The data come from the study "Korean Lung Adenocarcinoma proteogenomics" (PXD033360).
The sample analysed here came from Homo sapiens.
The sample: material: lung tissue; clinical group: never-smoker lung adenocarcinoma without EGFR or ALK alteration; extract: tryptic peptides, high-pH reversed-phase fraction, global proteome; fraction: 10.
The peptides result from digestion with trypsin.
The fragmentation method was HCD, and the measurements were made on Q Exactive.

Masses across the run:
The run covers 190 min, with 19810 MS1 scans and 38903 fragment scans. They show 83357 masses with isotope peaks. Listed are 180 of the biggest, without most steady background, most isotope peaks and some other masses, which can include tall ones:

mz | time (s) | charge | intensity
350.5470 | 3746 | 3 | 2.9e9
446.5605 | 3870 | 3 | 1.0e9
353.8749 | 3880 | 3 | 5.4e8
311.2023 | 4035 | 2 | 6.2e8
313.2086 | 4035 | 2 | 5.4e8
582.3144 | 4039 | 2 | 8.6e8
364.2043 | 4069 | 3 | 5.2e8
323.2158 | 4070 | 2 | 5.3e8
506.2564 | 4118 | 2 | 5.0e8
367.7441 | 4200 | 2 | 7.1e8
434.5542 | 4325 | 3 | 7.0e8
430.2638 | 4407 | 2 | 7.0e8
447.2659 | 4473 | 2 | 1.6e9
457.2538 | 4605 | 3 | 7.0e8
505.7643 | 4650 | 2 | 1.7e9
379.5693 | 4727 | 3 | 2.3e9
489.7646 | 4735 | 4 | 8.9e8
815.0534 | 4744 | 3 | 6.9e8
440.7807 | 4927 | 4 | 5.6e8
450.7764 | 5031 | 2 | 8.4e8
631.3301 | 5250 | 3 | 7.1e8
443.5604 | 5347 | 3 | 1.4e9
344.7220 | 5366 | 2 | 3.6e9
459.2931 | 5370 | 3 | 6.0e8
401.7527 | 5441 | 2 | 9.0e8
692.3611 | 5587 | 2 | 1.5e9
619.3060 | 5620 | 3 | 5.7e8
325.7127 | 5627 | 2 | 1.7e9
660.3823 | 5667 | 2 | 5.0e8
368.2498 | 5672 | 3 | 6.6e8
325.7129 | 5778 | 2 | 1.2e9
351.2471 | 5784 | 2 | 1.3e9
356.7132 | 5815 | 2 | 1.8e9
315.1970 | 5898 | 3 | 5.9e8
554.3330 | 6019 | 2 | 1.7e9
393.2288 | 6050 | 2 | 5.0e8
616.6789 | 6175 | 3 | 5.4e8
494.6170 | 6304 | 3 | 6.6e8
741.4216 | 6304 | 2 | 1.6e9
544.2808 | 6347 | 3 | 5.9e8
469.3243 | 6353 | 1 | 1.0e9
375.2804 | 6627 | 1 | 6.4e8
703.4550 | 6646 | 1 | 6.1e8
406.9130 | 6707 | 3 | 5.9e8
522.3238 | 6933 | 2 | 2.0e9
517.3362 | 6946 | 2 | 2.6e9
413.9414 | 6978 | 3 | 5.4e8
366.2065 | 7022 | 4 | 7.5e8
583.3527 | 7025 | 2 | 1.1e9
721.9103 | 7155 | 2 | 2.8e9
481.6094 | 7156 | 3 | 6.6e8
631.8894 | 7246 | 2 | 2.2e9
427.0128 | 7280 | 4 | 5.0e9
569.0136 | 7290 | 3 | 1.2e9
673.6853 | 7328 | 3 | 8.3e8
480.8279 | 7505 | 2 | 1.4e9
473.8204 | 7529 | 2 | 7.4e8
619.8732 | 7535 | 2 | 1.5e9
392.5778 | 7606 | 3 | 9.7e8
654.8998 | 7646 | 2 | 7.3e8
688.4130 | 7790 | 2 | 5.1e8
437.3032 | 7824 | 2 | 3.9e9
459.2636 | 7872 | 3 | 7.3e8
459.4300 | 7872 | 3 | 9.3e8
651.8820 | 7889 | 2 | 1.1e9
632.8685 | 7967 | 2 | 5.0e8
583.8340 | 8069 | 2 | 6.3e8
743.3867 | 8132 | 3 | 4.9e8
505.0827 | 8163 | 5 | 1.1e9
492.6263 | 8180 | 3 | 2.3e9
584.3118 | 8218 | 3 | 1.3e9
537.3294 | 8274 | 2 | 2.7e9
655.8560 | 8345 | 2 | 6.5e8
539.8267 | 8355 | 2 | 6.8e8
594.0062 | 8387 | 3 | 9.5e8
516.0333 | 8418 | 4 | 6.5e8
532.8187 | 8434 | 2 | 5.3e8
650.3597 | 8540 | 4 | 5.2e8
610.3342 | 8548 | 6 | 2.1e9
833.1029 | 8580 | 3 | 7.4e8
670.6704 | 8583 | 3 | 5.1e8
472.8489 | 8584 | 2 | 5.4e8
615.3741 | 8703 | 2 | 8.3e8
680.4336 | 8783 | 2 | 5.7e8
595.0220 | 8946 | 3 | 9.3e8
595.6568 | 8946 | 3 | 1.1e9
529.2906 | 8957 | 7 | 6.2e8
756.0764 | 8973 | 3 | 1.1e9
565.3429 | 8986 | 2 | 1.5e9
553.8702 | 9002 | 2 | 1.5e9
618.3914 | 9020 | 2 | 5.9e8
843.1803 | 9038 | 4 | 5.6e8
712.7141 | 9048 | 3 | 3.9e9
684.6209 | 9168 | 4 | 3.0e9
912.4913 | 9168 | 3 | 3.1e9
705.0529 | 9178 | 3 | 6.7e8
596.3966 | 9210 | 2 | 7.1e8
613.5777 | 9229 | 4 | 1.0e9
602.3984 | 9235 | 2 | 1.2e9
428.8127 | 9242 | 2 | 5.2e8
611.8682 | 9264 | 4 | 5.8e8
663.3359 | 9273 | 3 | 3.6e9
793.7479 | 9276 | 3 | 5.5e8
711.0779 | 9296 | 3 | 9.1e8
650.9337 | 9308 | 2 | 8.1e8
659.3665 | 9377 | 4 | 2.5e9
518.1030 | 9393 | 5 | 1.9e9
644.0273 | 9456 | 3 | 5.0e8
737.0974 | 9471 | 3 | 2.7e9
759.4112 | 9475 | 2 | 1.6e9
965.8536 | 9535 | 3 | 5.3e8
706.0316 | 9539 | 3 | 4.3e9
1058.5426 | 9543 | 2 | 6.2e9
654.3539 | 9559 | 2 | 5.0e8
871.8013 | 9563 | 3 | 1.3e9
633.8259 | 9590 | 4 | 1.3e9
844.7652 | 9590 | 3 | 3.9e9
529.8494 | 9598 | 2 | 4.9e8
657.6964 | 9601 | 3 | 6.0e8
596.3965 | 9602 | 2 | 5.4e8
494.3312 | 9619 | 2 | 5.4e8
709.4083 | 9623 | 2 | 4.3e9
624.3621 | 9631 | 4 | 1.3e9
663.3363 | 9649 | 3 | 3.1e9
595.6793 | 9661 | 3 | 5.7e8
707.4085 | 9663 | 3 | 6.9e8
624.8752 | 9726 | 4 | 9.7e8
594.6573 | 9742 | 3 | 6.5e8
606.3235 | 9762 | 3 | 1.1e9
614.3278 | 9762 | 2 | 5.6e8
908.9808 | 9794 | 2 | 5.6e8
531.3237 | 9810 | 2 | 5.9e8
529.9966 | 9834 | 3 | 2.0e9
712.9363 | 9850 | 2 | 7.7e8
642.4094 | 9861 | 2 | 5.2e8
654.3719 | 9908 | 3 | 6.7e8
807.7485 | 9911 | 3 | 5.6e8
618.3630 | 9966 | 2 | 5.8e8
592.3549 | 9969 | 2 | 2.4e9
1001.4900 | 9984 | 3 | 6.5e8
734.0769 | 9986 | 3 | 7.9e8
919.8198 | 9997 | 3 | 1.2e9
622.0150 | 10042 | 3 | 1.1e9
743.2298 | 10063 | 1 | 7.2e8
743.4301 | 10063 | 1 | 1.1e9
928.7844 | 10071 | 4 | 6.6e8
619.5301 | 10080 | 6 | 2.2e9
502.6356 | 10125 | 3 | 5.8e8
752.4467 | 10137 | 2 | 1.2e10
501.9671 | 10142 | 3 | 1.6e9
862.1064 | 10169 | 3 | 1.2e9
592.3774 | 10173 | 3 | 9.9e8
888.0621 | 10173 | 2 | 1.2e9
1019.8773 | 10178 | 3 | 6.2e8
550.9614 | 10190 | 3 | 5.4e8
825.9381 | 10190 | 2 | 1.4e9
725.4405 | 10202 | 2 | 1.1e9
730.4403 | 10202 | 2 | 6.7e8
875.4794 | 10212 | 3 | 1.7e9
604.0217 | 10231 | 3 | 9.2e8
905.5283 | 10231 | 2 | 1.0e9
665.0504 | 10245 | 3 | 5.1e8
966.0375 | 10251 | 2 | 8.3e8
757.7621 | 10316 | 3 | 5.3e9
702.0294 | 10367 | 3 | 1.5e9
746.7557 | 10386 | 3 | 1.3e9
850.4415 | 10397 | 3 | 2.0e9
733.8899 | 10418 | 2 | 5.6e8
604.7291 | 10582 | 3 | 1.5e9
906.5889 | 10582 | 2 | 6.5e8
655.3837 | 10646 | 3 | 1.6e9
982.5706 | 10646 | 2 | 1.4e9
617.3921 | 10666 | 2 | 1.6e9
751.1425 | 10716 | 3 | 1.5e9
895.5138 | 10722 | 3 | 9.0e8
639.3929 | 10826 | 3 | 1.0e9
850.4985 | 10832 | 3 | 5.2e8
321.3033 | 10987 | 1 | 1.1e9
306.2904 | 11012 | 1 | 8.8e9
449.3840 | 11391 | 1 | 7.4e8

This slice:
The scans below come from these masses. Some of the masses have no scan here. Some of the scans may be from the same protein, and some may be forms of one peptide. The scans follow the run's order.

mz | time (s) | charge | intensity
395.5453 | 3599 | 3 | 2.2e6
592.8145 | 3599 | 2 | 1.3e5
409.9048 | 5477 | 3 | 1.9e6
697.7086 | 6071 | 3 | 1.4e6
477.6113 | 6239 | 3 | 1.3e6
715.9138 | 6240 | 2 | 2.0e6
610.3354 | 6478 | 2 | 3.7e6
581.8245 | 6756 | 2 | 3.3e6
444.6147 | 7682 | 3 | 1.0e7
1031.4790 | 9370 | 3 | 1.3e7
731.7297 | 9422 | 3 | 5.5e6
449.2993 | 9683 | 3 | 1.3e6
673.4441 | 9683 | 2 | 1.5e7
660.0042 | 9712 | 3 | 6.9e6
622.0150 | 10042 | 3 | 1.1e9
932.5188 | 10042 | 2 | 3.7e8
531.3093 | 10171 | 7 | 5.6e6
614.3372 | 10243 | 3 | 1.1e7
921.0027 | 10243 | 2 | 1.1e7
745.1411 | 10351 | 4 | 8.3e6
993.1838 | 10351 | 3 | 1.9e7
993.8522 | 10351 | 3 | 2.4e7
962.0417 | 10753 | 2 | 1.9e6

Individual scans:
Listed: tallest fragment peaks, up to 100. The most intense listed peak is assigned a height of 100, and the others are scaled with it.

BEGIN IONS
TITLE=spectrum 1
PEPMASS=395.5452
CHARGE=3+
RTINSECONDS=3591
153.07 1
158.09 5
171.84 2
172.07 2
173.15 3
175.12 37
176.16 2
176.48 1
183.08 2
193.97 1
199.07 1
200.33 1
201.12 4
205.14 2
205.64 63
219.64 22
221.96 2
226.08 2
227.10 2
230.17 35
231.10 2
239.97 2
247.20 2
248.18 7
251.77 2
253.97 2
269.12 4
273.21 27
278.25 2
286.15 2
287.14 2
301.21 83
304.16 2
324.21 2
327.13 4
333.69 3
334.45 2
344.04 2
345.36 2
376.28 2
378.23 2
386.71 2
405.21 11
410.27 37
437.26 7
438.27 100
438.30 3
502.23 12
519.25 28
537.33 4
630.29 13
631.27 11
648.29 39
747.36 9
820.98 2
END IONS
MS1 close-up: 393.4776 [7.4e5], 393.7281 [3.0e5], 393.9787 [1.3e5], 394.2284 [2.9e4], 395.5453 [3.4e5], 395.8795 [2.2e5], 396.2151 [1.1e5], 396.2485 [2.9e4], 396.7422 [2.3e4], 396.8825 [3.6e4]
Best candidate: [+229.1629]-AHVENTER, probability 0.99
Identified fragments:
158.09  y1-NH3
175.12  y1
219.64  b2++
230.17  cleaved tag
231.10  int. TE
273.21  a1
286.15  y2-H2O
287.14  y2-NH3
301.21  b1
304.16  y2
333.69  b4++
405.21  y3
410.27  a2
438.27  b2
502.23  y4-NH3
519.25  y4
537.33  b3
630.29  y5-H2O
631.27  y5-NH3
648.29  y5
747.36  y6

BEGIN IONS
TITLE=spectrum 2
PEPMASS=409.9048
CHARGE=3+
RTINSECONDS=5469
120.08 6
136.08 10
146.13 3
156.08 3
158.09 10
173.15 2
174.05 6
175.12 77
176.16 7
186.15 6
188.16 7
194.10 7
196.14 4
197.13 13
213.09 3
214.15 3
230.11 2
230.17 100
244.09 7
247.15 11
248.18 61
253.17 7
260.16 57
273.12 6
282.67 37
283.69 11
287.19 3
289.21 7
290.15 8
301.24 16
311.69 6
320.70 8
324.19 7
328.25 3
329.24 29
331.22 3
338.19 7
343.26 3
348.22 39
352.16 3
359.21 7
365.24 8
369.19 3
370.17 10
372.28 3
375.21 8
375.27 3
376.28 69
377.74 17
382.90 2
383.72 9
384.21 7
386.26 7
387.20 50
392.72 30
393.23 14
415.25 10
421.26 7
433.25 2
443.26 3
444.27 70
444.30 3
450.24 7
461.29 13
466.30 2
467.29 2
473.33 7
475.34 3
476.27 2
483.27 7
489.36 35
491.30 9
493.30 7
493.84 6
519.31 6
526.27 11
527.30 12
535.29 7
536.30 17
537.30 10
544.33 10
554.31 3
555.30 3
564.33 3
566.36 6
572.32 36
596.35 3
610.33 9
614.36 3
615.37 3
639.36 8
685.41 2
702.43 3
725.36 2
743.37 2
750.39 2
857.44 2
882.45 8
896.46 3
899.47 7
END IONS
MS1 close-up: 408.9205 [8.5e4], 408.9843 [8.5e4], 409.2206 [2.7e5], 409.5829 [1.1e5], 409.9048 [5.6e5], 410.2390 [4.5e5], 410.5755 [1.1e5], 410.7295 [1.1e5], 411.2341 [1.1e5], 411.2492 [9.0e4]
Best candidate: [+229.1629]-VDQIRPDR, probability 0.99
Identified fragments:
158.09  y1-NH3
175.12  y1
194.10  y3++
230.17  cleaved tag
273.12  y2-NH3
290.15  y2
301.24  a1
329.24  b1
369.19  y3-H2O
370.17  y3-NH3
383.72  y6-H2O++
384.21  y6-NH3++
387.20  y3
392.72  y6++
421.26  b5++
444.27  b2
450.24  y7++
526.27  y4-NH3
527.30  b7++
544.33  a3
554.31  b3-H2O
555.30  b3-NH3
572.32  b3
639.36  y5-NH3
685.41  b4
882.45  y7-NH3
899.47  y7

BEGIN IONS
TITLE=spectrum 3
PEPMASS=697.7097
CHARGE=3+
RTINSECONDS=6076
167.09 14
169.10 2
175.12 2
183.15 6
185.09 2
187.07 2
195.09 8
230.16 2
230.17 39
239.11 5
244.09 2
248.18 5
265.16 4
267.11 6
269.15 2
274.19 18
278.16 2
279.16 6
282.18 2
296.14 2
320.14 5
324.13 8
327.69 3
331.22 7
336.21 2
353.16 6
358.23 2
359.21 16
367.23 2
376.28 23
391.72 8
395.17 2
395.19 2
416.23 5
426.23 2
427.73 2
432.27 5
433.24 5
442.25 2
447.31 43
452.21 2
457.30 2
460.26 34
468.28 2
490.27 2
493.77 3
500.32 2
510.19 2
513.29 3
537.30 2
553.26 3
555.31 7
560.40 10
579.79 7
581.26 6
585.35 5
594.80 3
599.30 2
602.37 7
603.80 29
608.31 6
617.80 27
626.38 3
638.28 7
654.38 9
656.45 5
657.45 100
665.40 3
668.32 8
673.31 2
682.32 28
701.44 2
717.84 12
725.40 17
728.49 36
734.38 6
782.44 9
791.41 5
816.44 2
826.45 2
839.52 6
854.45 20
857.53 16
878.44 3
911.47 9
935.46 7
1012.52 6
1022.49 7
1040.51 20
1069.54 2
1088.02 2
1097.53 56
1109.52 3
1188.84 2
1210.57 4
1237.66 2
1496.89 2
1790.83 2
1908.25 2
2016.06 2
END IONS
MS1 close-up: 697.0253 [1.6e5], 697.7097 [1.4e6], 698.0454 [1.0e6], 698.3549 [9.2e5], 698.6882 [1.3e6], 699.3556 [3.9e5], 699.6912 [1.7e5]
Best candidate: [+229.1629]-ETPPAEGEGHEAPIAK[+229.1629], probability 0.99
Identified fragments:
167.09  int. GH-CO
169.10  int. PA
187.07  int. EG
195.09  int. GH
230.17  cleaved tag
239.11  int. HE-CO
244.09  int. GEG
267.11  int. HE
282.18  int. API
324.13  int. EGH
331.22  a1
359.21  b1
376.28  y1
395.17  int. GHEA
395.19  int. PPAE
432.27  a2
442.25  b2-H2O
447.31  y2
452.21  int. PPAEG
460.26  b2
560.40  y3
581.26  int. PPAEGE
617.80  b10++
657.45  y4
673.31  b11-H2O++
682.32  b11++
717.84  b12++
725.40  b5
728.49  y5
816.44  y14++
826.45  a6
839.52  y6-H2O
854.45  b6
857.53  y6
911.47  b7
1012.52  a8
1022.49  b8-H2O
1040.51  b8
1069.54  a9
1097.53  b9

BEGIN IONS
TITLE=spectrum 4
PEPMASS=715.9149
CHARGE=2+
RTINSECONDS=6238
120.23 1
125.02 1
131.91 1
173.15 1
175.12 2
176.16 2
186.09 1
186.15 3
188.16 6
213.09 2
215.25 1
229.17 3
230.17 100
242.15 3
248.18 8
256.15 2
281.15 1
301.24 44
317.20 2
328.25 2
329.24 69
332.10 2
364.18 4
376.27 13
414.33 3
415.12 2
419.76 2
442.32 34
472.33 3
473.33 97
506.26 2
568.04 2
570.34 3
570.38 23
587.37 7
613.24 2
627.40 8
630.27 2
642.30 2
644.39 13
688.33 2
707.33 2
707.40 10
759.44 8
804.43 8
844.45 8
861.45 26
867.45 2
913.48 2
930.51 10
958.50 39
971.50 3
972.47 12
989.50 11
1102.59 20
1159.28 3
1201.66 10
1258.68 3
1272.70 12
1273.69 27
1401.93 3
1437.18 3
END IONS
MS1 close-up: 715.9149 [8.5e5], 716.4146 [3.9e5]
Best candidate: [+229.1629]-VIQGC[+57.0215]GNPK[+229.1629], probability 0.99
Identified fragments:
186.09  int. QG
230.17  cleaved tag
242.15  int. IQ
301.24  a1
329.24  b1
332.10  int. C[+57.0215]GN
376.27  y1
414.33  a2
442.32  b2
473.33  y2
570.34  y3-NH3
570.38  b3
587.37  y3
627.40  b4
644.39  y4
707.40  precursor-NH3++
804.43  y5
844.45  b6
861.45  y6
930.51  a7
958.50  b7
972.47  y7-NH3
989.50  y7
1102.59  y8

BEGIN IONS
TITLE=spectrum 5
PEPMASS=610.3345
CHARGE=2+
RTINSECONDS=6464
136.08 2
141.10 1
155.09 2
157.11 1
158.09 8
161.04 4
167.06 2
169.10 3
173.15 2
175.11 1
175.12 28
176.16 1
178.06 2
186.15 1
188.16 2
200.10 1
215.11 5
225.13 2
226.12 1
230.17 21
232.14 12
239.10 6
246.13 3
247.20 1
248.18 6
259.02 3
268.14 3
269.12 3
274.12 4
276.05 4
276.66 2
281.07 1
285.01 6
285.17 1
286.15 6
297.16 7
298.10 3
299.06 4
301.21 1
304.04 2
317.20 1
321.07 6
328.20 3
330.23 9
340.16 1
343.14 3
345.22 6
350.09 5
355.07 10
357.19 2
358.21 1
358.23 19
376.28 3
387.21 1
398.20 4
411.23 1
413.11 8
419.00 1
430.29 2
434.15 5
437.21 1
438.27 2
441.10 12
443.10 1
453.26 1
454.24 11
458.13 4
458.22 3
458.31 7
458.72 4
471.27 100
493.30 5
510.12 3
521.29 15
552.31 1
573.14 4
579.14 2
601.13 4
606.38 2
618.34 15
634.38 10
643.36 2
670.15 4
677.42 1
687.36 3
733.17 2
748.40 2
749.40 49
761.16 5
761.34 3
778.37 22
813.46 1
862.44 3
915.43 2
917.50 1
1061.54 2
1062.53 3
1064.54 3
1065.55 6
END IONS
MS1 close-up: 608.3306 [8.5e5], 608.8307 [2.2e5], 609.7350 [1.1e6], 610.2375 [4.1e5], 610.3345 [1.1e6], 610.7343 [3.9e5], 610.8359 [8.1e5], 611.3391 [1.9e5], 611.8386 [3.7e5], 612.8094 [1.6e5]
Best candidate: [+229.1629]-QYLDPAQR, probability 0.99
Identified fragments:
136.08  imm. Y
141.10  int. PA-CO
157.11  y1-H2O
158.09  y1-NH3
169.10  int. PA
175.12  y1
200.10  int. AQ
230.17  cleaved tag
286.15  y2-NH3
297.16  int. PAQ
330.23  a1
357.19  y3-NH3
358.23  b1
453.26  y4-H2O
454.24  y4-NH3
471.27  y4
493.30  a2
521.29  b2
606.38  a3
634.38  b3
749.40  b4
862.44  y7
917.50  b6

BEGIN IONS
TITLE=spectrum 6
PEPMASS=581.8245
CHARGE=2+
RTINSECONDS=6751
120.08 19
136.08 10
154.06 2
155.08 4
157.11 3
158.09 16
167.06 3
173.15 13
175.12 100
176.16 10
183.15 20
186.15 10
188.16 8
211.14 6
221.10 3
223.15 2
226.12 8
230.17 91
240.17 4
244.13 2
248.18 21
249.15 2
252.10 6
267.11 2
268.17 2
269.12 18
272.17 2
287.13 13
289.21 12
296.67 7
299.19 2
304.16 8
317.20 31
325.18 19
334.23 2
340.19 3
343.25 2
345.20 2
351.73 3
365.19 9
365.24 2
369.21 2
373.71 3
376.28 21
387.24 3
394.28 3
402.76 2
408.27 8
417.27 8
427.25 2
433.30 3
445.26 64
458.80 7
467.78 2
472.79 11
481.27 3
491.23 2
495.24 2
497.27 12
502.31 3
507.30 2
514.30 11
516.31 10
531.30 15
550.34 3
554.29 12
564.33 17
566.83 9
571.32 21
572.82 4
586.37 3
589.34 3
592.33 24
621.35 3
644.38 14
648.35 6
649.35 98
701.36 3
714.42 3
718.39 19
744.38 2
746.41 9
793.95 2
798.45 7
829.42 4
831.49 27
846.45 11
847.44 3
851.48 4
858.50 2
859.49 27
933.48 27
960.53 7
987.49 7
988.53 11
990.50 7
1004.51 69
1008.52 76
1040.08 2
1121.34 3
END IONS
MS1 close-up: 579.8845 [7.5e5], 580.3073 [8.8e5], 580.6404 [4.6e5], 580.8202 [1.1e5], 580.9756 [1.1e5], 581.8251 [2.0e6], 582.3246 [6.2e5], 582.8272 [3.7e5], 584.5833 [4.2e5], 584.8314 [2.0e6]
Best candidate: [+229.1629]-SQFGPIER, probability 0.99
Identified fragments:
120.08  imm. F
155.08  int. GP
157.11  y1-H2O
158.09  y1-NH3
175.12  y1
183.15  int. PI-CO
211.14  int. PI
230.17  cleaved tag
268.17  int. GPI
287.13  y2-NH3
289.21  a1
304.16  y2
317.20  b1
340.19  int. PIE
417.27  a2
427.25  b2-H2O
445.26  b2
497.27  y4-NH3
514.30  y4
554.29  y5-NH3
564.33  a3
571.32  y5
572.82  precursor-H2O++
592.33  b3
621.35  a4
649.35  b4
701.36  y6-NH3
718.39  y6
746.41  b5
829.42  y7-NH3
831.49  a6
846.45  y7
859.49  b6
960.53  a7
988.53  b7

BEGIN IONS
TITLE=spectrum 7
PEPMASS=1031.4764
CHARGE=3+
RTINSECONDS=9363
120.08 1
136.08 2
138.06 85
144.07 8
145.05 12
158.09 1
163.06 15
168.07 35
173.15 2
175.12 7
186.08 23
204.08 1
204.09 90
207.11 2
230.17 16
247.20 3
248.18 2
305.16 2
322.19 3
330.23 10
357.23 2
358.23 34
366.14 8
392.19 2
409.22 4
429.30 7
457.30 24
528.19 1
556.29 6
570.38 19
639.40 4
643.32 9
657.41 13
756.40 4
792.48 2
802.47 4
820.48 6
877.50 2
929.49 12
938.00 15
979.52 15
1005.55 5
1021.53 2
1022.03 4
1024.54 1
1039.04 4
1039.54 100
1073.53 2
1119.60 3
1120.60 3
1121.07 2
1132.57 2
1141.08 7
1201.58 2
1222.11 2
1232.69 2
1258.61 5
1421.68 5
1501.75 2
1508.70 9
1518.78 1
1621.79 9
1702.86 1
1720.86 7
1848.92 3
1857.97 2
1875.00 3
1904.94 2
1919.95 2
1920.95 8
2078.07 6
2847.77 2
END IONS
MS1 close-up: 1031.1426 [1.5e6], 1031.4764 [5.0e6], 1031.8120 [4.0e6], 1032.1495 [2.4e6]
Best candidate: [+229.1629]-QVLSYGQN[+1216.4229]LSFSFR at M+1, probability 0.90
Identified fragments:
120.08  imm. F
136.08  imm. Y
138.06  HexNAc fragment oxonium
144.07  HexNAc fragment oxonium
158.09  y1-NH3
168.07  HexNAc-2H2O oxonium
175.12  y1
186.08  HexNAc-H2O oxonium
204.09  HexNAc oxonium
230.17  cleaved tag
305.16  y2-NH3
322.19  y2
330.23  a1
358.23  b1
366.14  HexHexNAc oxonium
392.19  y3-NH3
409.22  y3
429.30  a2
457.30  b2
528.19  Hex2HexNAc oxonium
556.29  y4
570.38  b3
639.40  b4-H2O
643.32  y5
657.41  b4
756.40  y6
792.48  a5
802.47  b5-H2O
820.48  b5
877.50  b6
938.00  Y0++
1005.55  b7
1039.54  Y1++
1119.60  b8
1120.60  b8 iso1
1141.08  Y2++
1222.11  Y3++
1232.69  b9
1875.00  Y0
2078.07  Y1

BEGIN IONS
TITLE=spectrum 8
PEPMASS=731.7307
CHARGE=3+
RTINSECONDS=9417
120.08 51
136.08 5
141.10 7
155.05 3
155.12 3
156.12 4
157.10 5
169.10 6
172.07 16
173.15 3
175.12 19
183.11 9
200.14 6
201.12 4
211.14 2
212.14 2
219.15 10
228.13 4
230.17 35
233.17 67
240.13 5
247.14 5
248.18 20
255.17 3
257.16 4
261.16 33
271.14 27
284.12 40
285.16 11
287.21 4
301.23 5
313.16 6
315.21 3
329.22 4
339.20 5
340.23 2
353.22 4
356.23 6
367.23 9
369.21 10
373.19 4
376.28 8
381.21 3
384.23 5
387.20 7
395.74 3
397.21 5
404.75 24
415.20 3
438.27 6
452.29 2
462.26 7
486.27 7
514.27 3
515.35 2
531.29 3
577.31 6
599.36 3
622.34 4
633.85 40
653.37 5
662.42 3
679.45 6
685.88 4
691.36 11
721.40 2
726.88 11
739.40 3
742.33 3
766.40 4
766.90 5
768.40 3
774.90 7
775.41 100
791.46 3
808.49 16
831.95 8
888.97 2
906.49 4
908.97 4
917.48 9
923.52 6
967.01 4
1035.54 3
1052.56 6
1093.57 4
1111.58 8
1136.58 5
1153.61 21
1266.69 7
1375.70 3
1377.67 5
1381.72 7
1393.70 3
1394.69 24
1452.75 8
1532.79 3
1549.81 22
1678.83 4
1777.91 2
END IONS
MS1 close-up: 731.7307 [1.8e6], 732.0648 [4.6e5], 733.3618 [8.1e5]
Best candidate: LFVGNLPADITEDEFK[+229.1629]R, probability 0.99
Identified fragments:
120.08  imm. F
141.10  int. PA-CO
157.10  int. VG
169.10  int. PA
172.07  int. GN
175.12  y1
200.14  int. NL-CO
211.14  int. LP
219.15  int. FV-CO
228.13  int. NL
230.17  cleaved tag
233.17  a2
247.14  int. FV
261.16  b2
271.14  int. VGN
284.12  int. PAD
285.16  int. GNL
340.23  y3++
384.23  int. VGNL
395.74  y4-H2O++
397.21  int. LPAD
404.75  y4++
462.26  y5++
514.27  b5-NH3
515.35  y2-NH3
531.29  b5
577.31  y7++
633.85  y8++
662.42  y3-NH3
679.45  y3
691.36  y9++
726.88  y10++
766.40  y11-H2O++
766.90  y11-NH3++
775.41  y11++
791.46  y4-NH3
808.49  y4
831.95  y12++
888.97  y13++
906.49  y5-NH3
908.97  y14-NH3++
917.48  y14++
923.52  y5
967.01  y15++
1035.54  y6-NH3
1052.56  y6
1136.58  y7-NH3
1153.61  y7
1266.69  y8
1381.72  y9
1452.75  y10
1532.79  y11-NH3
1549.81  y11

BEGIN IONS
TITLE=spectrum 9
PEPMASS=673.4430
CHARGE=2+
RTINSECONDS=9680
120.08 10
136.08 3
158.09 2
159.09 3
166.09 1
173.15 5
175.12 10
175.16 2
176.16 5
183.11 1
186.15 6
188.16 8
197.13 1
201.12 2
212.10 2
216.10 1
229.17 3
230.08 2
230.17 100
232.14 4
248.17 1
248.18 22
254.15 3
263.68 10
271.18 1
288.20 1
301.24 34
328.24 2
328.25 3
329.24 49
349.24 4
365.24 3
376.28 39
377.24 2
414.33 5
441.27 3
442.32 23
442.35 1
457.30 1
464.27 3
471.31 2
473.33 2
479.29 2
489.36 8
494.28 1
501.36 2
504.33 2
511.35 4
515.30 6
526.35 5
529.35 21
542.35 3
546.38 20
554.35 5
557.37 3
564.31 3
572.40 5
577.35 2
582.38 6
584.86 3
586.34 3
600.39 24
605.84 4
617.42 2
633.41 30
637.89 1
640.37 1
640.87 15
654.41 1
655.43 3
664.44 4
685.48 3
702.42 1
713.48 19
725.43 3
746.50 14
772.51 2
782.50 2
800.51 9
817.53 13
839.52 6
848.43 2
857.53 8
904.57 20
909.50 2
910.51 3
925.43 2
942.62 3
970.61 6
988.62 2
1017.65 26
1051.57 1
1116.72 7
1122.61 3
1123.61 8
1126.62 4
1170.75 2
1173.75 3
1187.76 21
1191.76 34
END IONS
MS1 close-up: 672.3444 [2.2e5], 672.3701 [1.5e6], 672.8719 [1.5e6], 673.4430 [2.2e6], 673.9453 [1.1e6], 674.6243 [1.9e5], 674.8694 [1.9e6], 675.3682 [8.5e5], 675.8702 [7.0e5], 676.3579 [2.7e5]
Best candidate: [+229.1629]-VLSALSGLK[+229.1629], probability 0.99
Identified fragments:
183.11  int. LS-H2O
201.12  int. LS
230.17  cleaved tag
301.24  a1
329.24  b1
365.24  y5-NH3++
376.28  y1
414.33  a2
442.32  b2
489.36  y2
501.36  a3
511.35  b3-H2O
529.35  b3
546.38  y3
572.40  a4
582.38  b4-H2O
600.39  b4
633.41  y4
664.44  precursor-H2O++
685.48  a5
713.48  b5
746.50  y5
772.51  a6
782.50  b6-H2O
800.51  b6
817.53  y6
839.52  b7-H2O
857.53  b7
904.57  y7
942.62  a8
970.61  b8
1017.65  y8

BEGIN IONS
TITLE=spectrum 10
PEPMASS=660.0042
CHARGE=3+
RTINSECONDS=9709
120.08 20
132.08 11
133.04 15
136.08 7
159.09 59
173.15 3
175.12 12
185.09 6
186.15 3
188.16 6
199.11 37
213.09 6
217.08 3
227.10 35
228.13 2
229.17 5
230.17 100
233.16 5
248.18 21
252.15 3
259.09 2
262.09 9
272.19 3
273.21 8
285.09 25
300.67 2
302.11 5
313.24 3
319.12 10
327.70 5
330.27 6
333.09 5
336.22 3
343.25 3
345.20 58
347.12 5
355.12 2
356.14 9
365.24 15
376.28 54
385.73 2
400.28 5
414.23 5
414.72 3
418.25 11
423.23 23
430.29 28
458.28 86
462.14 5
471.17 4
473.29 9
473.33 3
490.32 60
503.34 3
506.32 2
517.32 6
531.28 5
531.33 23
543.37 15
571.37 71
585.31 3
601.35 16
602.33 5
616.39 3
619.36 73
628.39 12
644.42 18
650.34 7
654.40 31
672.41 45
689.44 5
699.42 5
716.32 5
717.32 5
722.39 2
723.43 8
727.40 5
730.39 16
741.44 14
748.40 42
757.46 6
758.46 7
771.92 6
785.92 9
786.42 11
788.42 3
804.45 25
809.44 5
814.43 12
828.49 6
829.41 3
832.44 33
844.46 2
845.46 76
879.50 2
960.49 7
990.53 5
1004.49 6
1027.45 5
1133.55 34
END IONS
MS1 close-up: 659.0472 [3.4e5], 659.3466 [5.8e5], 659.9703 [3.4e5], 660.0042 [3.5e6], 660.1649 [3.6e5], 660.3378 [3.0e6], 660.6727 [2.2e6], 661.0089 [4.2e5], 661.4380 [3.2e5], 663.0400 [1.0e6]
Best candidate: [+229.1629]-DLLTC[+57.0215]WDPEENK[+229.1629], probability 0.99
Identified fragments:
133.04  imm. C(cam)
159.09  imm. W
185.09  int. DP-CO
199.11  int. PE-CO
213.09  int. DP
227.10  int. PE
230.17  cleaved tag
259.09  int. EE
262.09  int. TC[+57.0215]
302.11  int. WD
319.12  int. C[+57.0215]W-CO
345.20  b1
347.12  int. C[+57.0215]W
356.14  int. PEE
376.28  y1
414.23  y5-H2O++
414.72  y5-NH3++
423.23  y5++
430.29  a2
458.28  b2
462.14  int. C[+57.0215]WD
471.17  int. DPEE
473.29  y2-NH3
490.32  y2
543.37  a3
571.37  b3
601.35  y3-H2O
602.33  y3-NH3
619.36  y3
644.42  a4
654.40  b4-H2O
672.41  b4
730.39  y4-H2O
748.40  y4
804.45  a5
814.43  b5-H2O
832.44  b5
845.46  y5
960.49  y6
1133.55  b7

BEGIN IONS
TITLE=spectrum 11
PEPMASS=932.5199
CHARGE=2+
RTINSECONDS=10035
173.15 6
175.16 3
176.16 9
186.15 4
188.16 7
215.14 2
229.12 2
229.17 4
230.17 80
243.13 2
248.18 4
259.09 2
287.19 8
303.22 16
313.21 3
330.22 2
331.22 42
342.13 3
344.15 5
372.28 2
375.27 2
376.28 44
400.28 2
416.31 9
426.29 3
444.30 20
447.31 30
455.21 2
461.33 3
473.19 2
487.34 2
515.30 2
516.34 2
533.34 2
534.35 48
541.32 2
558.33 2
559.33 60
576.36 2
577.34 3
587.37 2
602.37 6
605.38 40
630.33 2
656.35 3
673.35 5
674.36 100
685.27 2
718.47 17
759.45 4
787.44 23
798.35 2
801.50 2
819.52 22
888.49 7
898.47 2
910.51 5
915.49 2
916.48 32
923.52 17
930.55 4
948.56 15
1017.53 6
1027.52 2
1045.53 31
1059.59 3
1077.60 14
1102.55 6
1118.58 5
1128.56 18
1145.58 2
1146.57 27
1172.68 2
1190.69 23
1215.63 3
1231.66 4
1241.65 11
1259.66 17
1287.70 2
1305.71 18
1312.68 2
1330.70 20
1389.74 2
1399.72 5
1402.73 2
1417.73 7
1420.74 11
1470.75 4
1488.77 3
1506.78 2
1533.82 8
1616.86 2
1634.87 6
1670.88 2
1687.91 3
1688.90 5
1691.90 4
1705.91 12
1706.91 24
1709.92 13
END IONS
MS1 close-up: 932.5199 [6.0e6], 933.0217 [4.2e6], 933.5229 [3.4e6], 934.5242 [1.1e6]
Best candidate: [+229.1629]-TIDDLEETLASAK[+229.1629], probability 0.99
Identified fragments:
215.14  int. TL
229.12  int. ID
230.17  cleaved tag
243.13  int. LE
259.09  int. EE
303.22  a1
331.22  b1
344.15  int. IDD
376.28  y1
416.31  a2
426.29  b2-H2O
444.30  b2
447.31  y2
473.19  int. DDLE
516.34  y3-H2O
534.35  y3
541.32  b3-H2O
559.33  b3
587.37  y4-H2O
605.38  y4
656.35  b4-H2O
674.36  b4
718.47  y5
759.45  a5
787.44  b5
801.50  y6-H2O
819.52  y6
888.49  a6
898.47  b6-H2O
916.48  b6
923.52  precursor-H2O++
930.55  y7-H2O
948.56  y7
1017.53  a7
1027.52  b7-H2O
1045.53  b7
1059.59  y8-H2O
1077.60  y8
1118.58  a8
1128.56  b8-H2O
1146.57  b8
1172.68  y9-H2O
1190.69  y9
1231.66  a9
1241.65  b9-H2O
1259.66  b9
1287.70  y10-H2O
1305.71  y10
1312.68  b10-H2O
1330.70  b10
1389.74  a11
1399.72  b11-H2O
1402.73  y11-H2O
1417.73  b11
1420.74  y11
1470.75  b12-H2O
1488.77  b12
1533.82  y12

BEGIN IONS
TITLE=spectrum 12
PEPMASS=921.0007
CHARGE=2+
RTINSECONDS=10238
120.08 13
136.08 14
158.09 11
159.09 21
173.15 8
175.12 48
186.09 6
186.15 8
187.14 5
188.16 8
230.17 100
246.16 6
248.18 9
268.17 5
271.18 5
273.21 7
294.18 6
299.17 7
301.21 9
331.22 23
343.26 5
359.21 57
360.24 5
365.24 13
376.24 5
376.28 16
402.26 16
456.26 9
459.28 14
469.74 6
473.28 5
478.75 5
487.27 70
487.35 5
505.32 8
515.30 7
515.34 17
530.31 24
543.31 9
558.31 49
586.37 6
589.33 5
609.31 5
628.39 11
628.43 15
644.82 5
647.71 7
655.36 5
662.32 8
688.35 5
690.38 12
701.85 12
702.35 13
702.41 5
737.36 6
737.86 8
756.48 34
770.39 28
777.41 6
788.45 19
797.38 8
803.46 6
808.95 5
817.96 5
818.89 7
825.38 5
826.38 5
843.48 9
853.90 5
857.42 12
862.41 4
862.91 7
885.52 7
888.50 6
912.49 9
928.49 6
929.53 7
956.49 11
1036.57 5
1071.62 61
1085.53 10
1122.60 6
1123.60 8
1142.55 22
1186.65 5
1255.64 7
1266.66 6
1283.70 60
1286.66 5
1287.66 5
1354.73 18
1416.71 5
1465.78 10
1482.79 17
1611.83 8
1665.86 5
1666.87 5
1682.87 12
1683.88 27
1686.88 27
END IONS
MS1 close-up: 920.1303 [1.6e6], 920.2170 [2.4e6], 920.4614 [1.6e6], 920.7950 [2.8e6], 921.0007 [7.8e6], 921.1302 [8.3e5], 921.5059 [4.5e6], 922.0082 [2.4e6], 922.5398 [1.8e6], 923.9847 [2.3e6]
Best candidate: [+229.1629]-EQAPDSVEGLLNALR, probability 0.99
Identified fragments:
158.09  y1-NH3
175.12  y1
186.09  int. NA
230.17  cleaved tag
271.18  y2-NH3
299.17  int. LNA
331.22  a1
359.21  b1
456.26  y4-NH3
459.28  a2
473.28  y4
487.27  b2
530.31  a3
558.31  b3
586.37  y5
655.36  b4
756.48  y7
770.39  b5
857.42  b6
885.52  y8
912.49  precursor-NH3++
928.49  a7
956.49  b7
1071.62  y10
1085.53  b8
1142.55  b9
1186.65  y11
1255.64  b10
1266.66  y12-NH3
1283.70  y12
1354.73  y13
1465.78  y14-NH3

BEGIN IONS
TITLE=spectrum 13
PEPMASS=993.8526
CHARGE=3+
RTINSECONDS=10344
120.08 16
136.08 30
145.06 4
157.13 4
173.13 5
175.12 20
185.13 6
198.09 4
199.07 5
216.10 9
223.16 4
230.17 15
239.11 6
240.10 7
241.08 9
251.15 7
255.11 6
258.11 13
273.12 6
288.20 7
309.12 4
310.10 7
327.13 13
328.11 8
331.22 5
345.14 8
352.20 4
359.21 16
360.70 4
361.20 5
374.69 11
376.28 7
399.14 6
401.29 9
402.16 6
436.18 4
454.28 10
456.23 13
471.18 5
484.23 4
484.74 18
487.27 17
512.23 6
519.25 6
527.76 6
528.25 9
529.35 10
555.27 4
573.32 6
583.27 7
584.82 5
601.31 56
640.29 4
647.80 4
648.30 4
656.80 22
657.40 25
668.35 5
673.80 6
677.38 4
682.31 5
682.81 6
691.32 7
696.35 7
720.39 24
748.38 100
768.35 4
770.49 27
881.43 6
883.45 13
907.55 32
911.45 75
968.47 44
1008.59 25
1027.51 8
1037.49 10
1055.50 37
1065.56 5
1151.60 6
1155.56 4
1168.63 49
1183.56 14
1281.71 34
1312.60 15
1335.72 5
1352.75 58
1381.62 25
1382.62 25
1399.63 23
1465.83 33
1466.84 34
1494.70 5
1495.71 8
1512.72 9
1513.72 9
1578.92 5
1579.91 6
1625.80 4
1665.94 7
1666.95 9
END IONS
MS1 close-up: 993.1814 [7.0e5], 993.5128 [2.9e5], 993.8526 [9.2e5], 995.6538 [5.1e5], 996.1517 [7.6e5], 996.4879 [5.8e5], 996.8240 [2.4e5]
Best candidate: [+229.1629]-EQNFYGSQESIIALC[+57.0215]THLQQLIR at M+2, probability 0.99
Identified fragments:
120.08  imm. F
136.08  imm. Y
145.06  int. GS
157.13  int. IA-CO
175.12  y1
185.13  int. IA
198.09  int. SQ-H2O
216.10  int. SQ
223.16  int. HL-CO
230.17  cleaved tag
239.11  int. TH
240.10  int. QE-H2O
251.15  int. HL
255.11  int. GSQ-H2O
258.11  int. QE
273.12  int. GSQ
288.20  y2
327.13  int. SQE-H2O
331.22  a1
345.14  int. SQE
352.20  int. THL
359.21  b1
399.14  int. C[+57.0215]TH
401.29  y3
402.16  int. GSQE
436.18  int. YGSQ
454.28  y7++
487.27  b2
512.23  int. LC[+57.0215]TH
529.35  y4
573.32  a3
584.82  y9++
601.31  b3
657.40  y5
720.39  a4
748.38  b4
770.49  y6
883.45  a5
907.55  y7
911.45  b5
968.47  b6
1008.59  y8
1027.51  a7
1037.49  b7-H2O
1055.50  b7
1151.60  y9-NH3
1155.56  a8
1168.63  y9
1183.56  b8
1281.71  y10
1312.60  b9
1335.72  y11-NH3
1352.75  y11
1381.62  b10-H2O
1382.62  b10-H2O iso1
1399.63  b10
1465.83  y12
1466.84  y12 iso1
1494.70  b11-H2O
1495.71  b11-H2O iso1
1512.72  b11
1513.72  b11 iso1
1578.92  y13
1579.91  y13 iso1
1625.80  b12
1665.94  y14
1666.95  y14 iso1

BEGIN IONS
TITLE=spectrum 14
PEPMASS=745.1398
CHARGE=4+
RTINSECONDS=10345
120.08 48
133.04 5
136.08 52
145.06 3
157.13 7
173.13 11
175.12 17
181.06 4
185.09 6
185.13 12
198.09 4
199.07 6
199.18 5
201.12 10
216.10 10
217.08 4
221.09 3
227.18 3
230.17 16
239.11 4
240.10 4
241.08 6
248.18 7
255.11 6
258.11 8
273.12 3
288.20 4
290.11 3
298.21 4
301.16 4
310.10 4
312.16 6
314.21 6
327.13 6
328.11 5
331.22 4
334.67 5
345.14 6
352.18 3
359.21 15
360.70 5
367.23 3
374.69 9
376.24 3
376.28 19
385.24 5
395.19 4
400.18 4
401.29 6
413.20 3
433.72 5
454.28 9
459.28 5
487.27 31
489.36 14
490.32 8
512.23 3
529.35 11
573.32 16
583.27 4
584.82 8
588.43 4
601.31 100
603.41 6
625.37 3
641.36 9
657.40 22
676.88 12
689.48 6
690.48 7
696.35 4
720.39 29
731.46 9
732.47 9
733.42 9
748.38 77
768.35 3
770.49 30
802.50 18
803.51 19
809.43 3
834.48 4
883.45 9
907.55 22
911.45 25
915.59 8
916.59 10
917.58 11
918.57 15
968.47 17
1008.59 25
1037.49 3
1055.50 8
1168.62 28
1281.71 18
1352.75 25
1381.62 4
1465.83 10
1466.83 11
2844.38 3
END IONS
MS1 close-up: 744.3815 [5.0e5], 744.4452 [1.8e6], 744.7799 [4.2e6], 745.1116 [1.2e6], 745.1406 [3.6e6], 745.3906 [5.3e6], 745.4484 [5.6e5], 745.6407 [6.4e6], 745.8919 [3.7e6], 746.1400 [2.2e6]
Best candidate: [+229.1629]-EQNFYGSQESIIALC[+57.0215]THLQQLIR, probability 0.99
Identified fragments:
120.08  imm. F
133.04  imm. C(cam)
136.08  imm. Y
145.06  int. GS
157.13  int. IA-CO
173.13  int. SI-CO
175.12  y1
185.13  int. IA
198.09  int. SQ-H2O
199.07  int. ES-H2O
199.18  int. II-CO
201.12  int. SI
216.10  int. SQ
217.08  int. ES
221.09  int. YG
227.18  int. II
230.17  cleaved tag
239.11  int. TH
240.10  int. QE-H2O
255.11  int. GSQ-H2O
258.11  int. QE
273.12  int. GSQ
288.20  y2
298.21  int. IIA
314.21  int. SII
327.13  int. SQE-H2O
331.22  a1
345.14  int. SQE
359.21  b1
385.24  int. SIIA
401.29  y3
454.28  y7++
459.28  a2
487.27  b2
512.23  int. LC[+57.0215]TH
529.35  y4
573.32  a3
584.82  y9++
601.31  b3
641.36  y10++
657.40  y5
676.88  y11++
720.39  a4
733.42  y12++
748.38  b4
770.49  y6
883.45  a5
907.55  y7
911.45  b5
968.47  b6
1008.59  y8
1037.49  b7-H2O
1055.50  b7
1168.62  y9
1281.71  y10
1352.75  y11
1381.62  b10-H2O
1465.83  y12
1466.83  y12 iso1

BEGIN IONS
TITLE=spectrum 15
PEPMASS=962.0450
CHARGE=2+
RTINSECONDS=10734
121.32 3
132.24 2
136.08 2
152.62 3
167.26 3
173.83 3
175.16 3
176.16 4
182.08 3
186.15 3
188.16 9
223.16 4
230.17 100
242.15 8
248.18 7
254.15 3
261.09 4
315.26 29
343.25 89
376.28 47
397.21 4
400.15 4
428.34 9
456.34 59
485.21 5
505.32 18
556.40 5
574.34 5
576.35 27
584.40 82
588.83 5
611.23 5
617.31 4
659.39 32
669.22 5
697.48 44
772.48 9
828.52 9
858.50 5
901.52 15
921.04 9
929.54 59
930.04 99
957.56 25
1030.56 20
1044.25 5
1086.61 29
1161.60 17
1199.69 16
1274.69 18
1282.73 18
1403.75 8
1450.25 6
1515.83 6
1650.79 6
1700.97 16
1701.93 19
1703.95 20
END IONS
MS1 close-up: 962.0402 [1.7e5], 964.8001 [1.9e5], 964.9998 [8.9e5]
Best candidate: [+229.1629]-LIQLMEEIM[+15.9949]AEK[+229.1629] at M+1, probability 0.99
Identified fragments:
230.17  cleaved tag
242.15  int. IQ
261.09  int. ME
315.26  a1
343.25  b1
376.28  y1
428.34  a2
456.34  b2
505.32  y2
556.40  a3
576.35  y3
584.40  b3
659.39  y4-CH4SO
697.48  b4
772.48  y5-CH4SO
828.52  b5
901.52  y6-CH4SO
929.54  precursor-CH4SO++
930.04  precursor-CH4SO++ iso1
957.56  b6
1030.56  y7-CH4SO
1086.61  b7
1161.60  y8-CH4SO
1199.69  b8
1274.69  y9-CH4SO
1282.73  b9-CH4SO
1515.83  y11-CH4SO

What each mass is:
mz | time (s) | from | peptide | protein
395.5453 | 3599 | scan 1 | [+229.1629]-AHVENTER | LAMC1
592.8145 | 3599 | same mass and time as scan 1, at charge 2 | [+229.1629]-AHVENTER | LAMC1
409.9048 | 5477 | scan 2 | [+229.1629]-VDQIRPDR | DDX17 (or a close relative)
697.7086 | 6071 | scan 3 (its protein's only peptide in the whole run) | [+229.1629]-ETPPAEGEGHEAPIAK[+229.1629] | SH3PXD2A (rests on one peptide)
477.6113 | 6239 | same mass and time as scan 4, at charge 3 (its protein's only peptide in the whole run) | [+229.1629]-VIQGC[+57.0215]GNPK[+229.1629] | GPC1 (rests on one peptide)
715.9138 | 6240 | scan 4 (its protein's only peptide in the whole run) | [+229.1629]-VIQGC[+57.0215]GNPK[+229.1629] | GPC1 (rests on one peptide)
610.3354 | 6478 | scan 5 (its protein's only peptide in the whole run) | [+229.1629]-QYLDPAQR | METTL26 (rests on one peptide)
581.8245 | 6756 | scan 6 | [+229.1629]-SQFGPIER | SFPQ
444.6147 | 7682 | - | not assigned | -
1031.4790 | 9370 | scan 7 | [+229.1629]-QVLSYGQN[+1216.4229]LSFSFR at M+1 | LAMC1
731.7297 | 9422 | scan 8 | LFVGNLPADITEDEFK[+229.1629]R | SFPQ
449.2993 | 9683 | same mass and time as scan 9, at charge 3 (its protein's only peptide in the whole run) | [+229.1629]-VLSALSGLK[+229.1629] | POLR2C (rests on one peptide)
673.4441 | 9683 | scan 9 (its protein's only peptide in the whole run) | [+229.1629]-VLSALSGLK[+229.1629] | POLR2C (rests on one peptide)
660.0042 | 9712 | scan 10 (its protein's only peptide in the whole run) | [+229.1629]-DLLTC[+57.0215]WDPEENK[+229.1629] | HLA-DMB (rests on one peptide)
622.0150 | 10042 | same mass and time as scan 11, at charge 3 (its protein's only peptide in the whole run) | [+229.1629]-TIDDLEETLASAK[+229.1629] | TPM2 (or a close relative) (rests on one peptide)
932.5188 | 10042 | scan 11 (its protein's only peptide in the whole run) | [+229.1629]-TIDDLEETLASAK[+229.1629] | TPM2 (or a close relative) (rests on one peptide)
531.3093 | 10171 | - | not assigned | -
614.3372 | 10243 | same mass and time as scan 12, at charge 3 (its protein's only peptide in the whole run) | [+229.1629]-EQAPDSVEGLLNALR | CYRIA (rests on one peptide)
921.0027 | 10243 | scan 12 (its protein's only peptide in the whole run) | [+229.1629]-EQAPDSVEGLLNALR | CYRIA (rests on one peptide)
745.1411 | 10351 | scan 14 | [+229.1629]-EQNFYGSQESIIALC[+57.0215]THLQQLIR | ARMT1
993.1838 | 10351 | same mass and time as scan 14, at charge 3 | [+229.1629]-EQNFYGSQESIIALC[+57.0215]THLQQLIR | ARMT1
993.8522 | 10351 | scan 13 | [+229.1629]-EQNFYGSQESIIALC[+57.0215]THLQQLIR at M+2 | ARMT1
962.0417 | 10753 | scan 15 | [+229.1629]-LIQLMEEIM[+15.9949]AEK[+229.1629] at M+1 | DDX17

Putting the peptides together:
- Scans 1 and 7: 2 peptides of Laminin subunit gamma-1 (LAMC1, P11047). These scans cover residues 569-582 and 1136-1143 of its 1609 residues.
- Scans 2 and 15: 2 peptides of Probable ATP-dependent RNA helicase DDX17 (DDX17, Q92841). These scans cover residues 343-350 and 406-417 of its 729 residues. 1 of the peptides could also come from a close relative.
- Scans 6 and 8: 2 peptides of Splicing factor, proline- and glutamine-rich (SFPQ, P23246). These scans cover residues 299-315 and 392-399 of its 707 residues.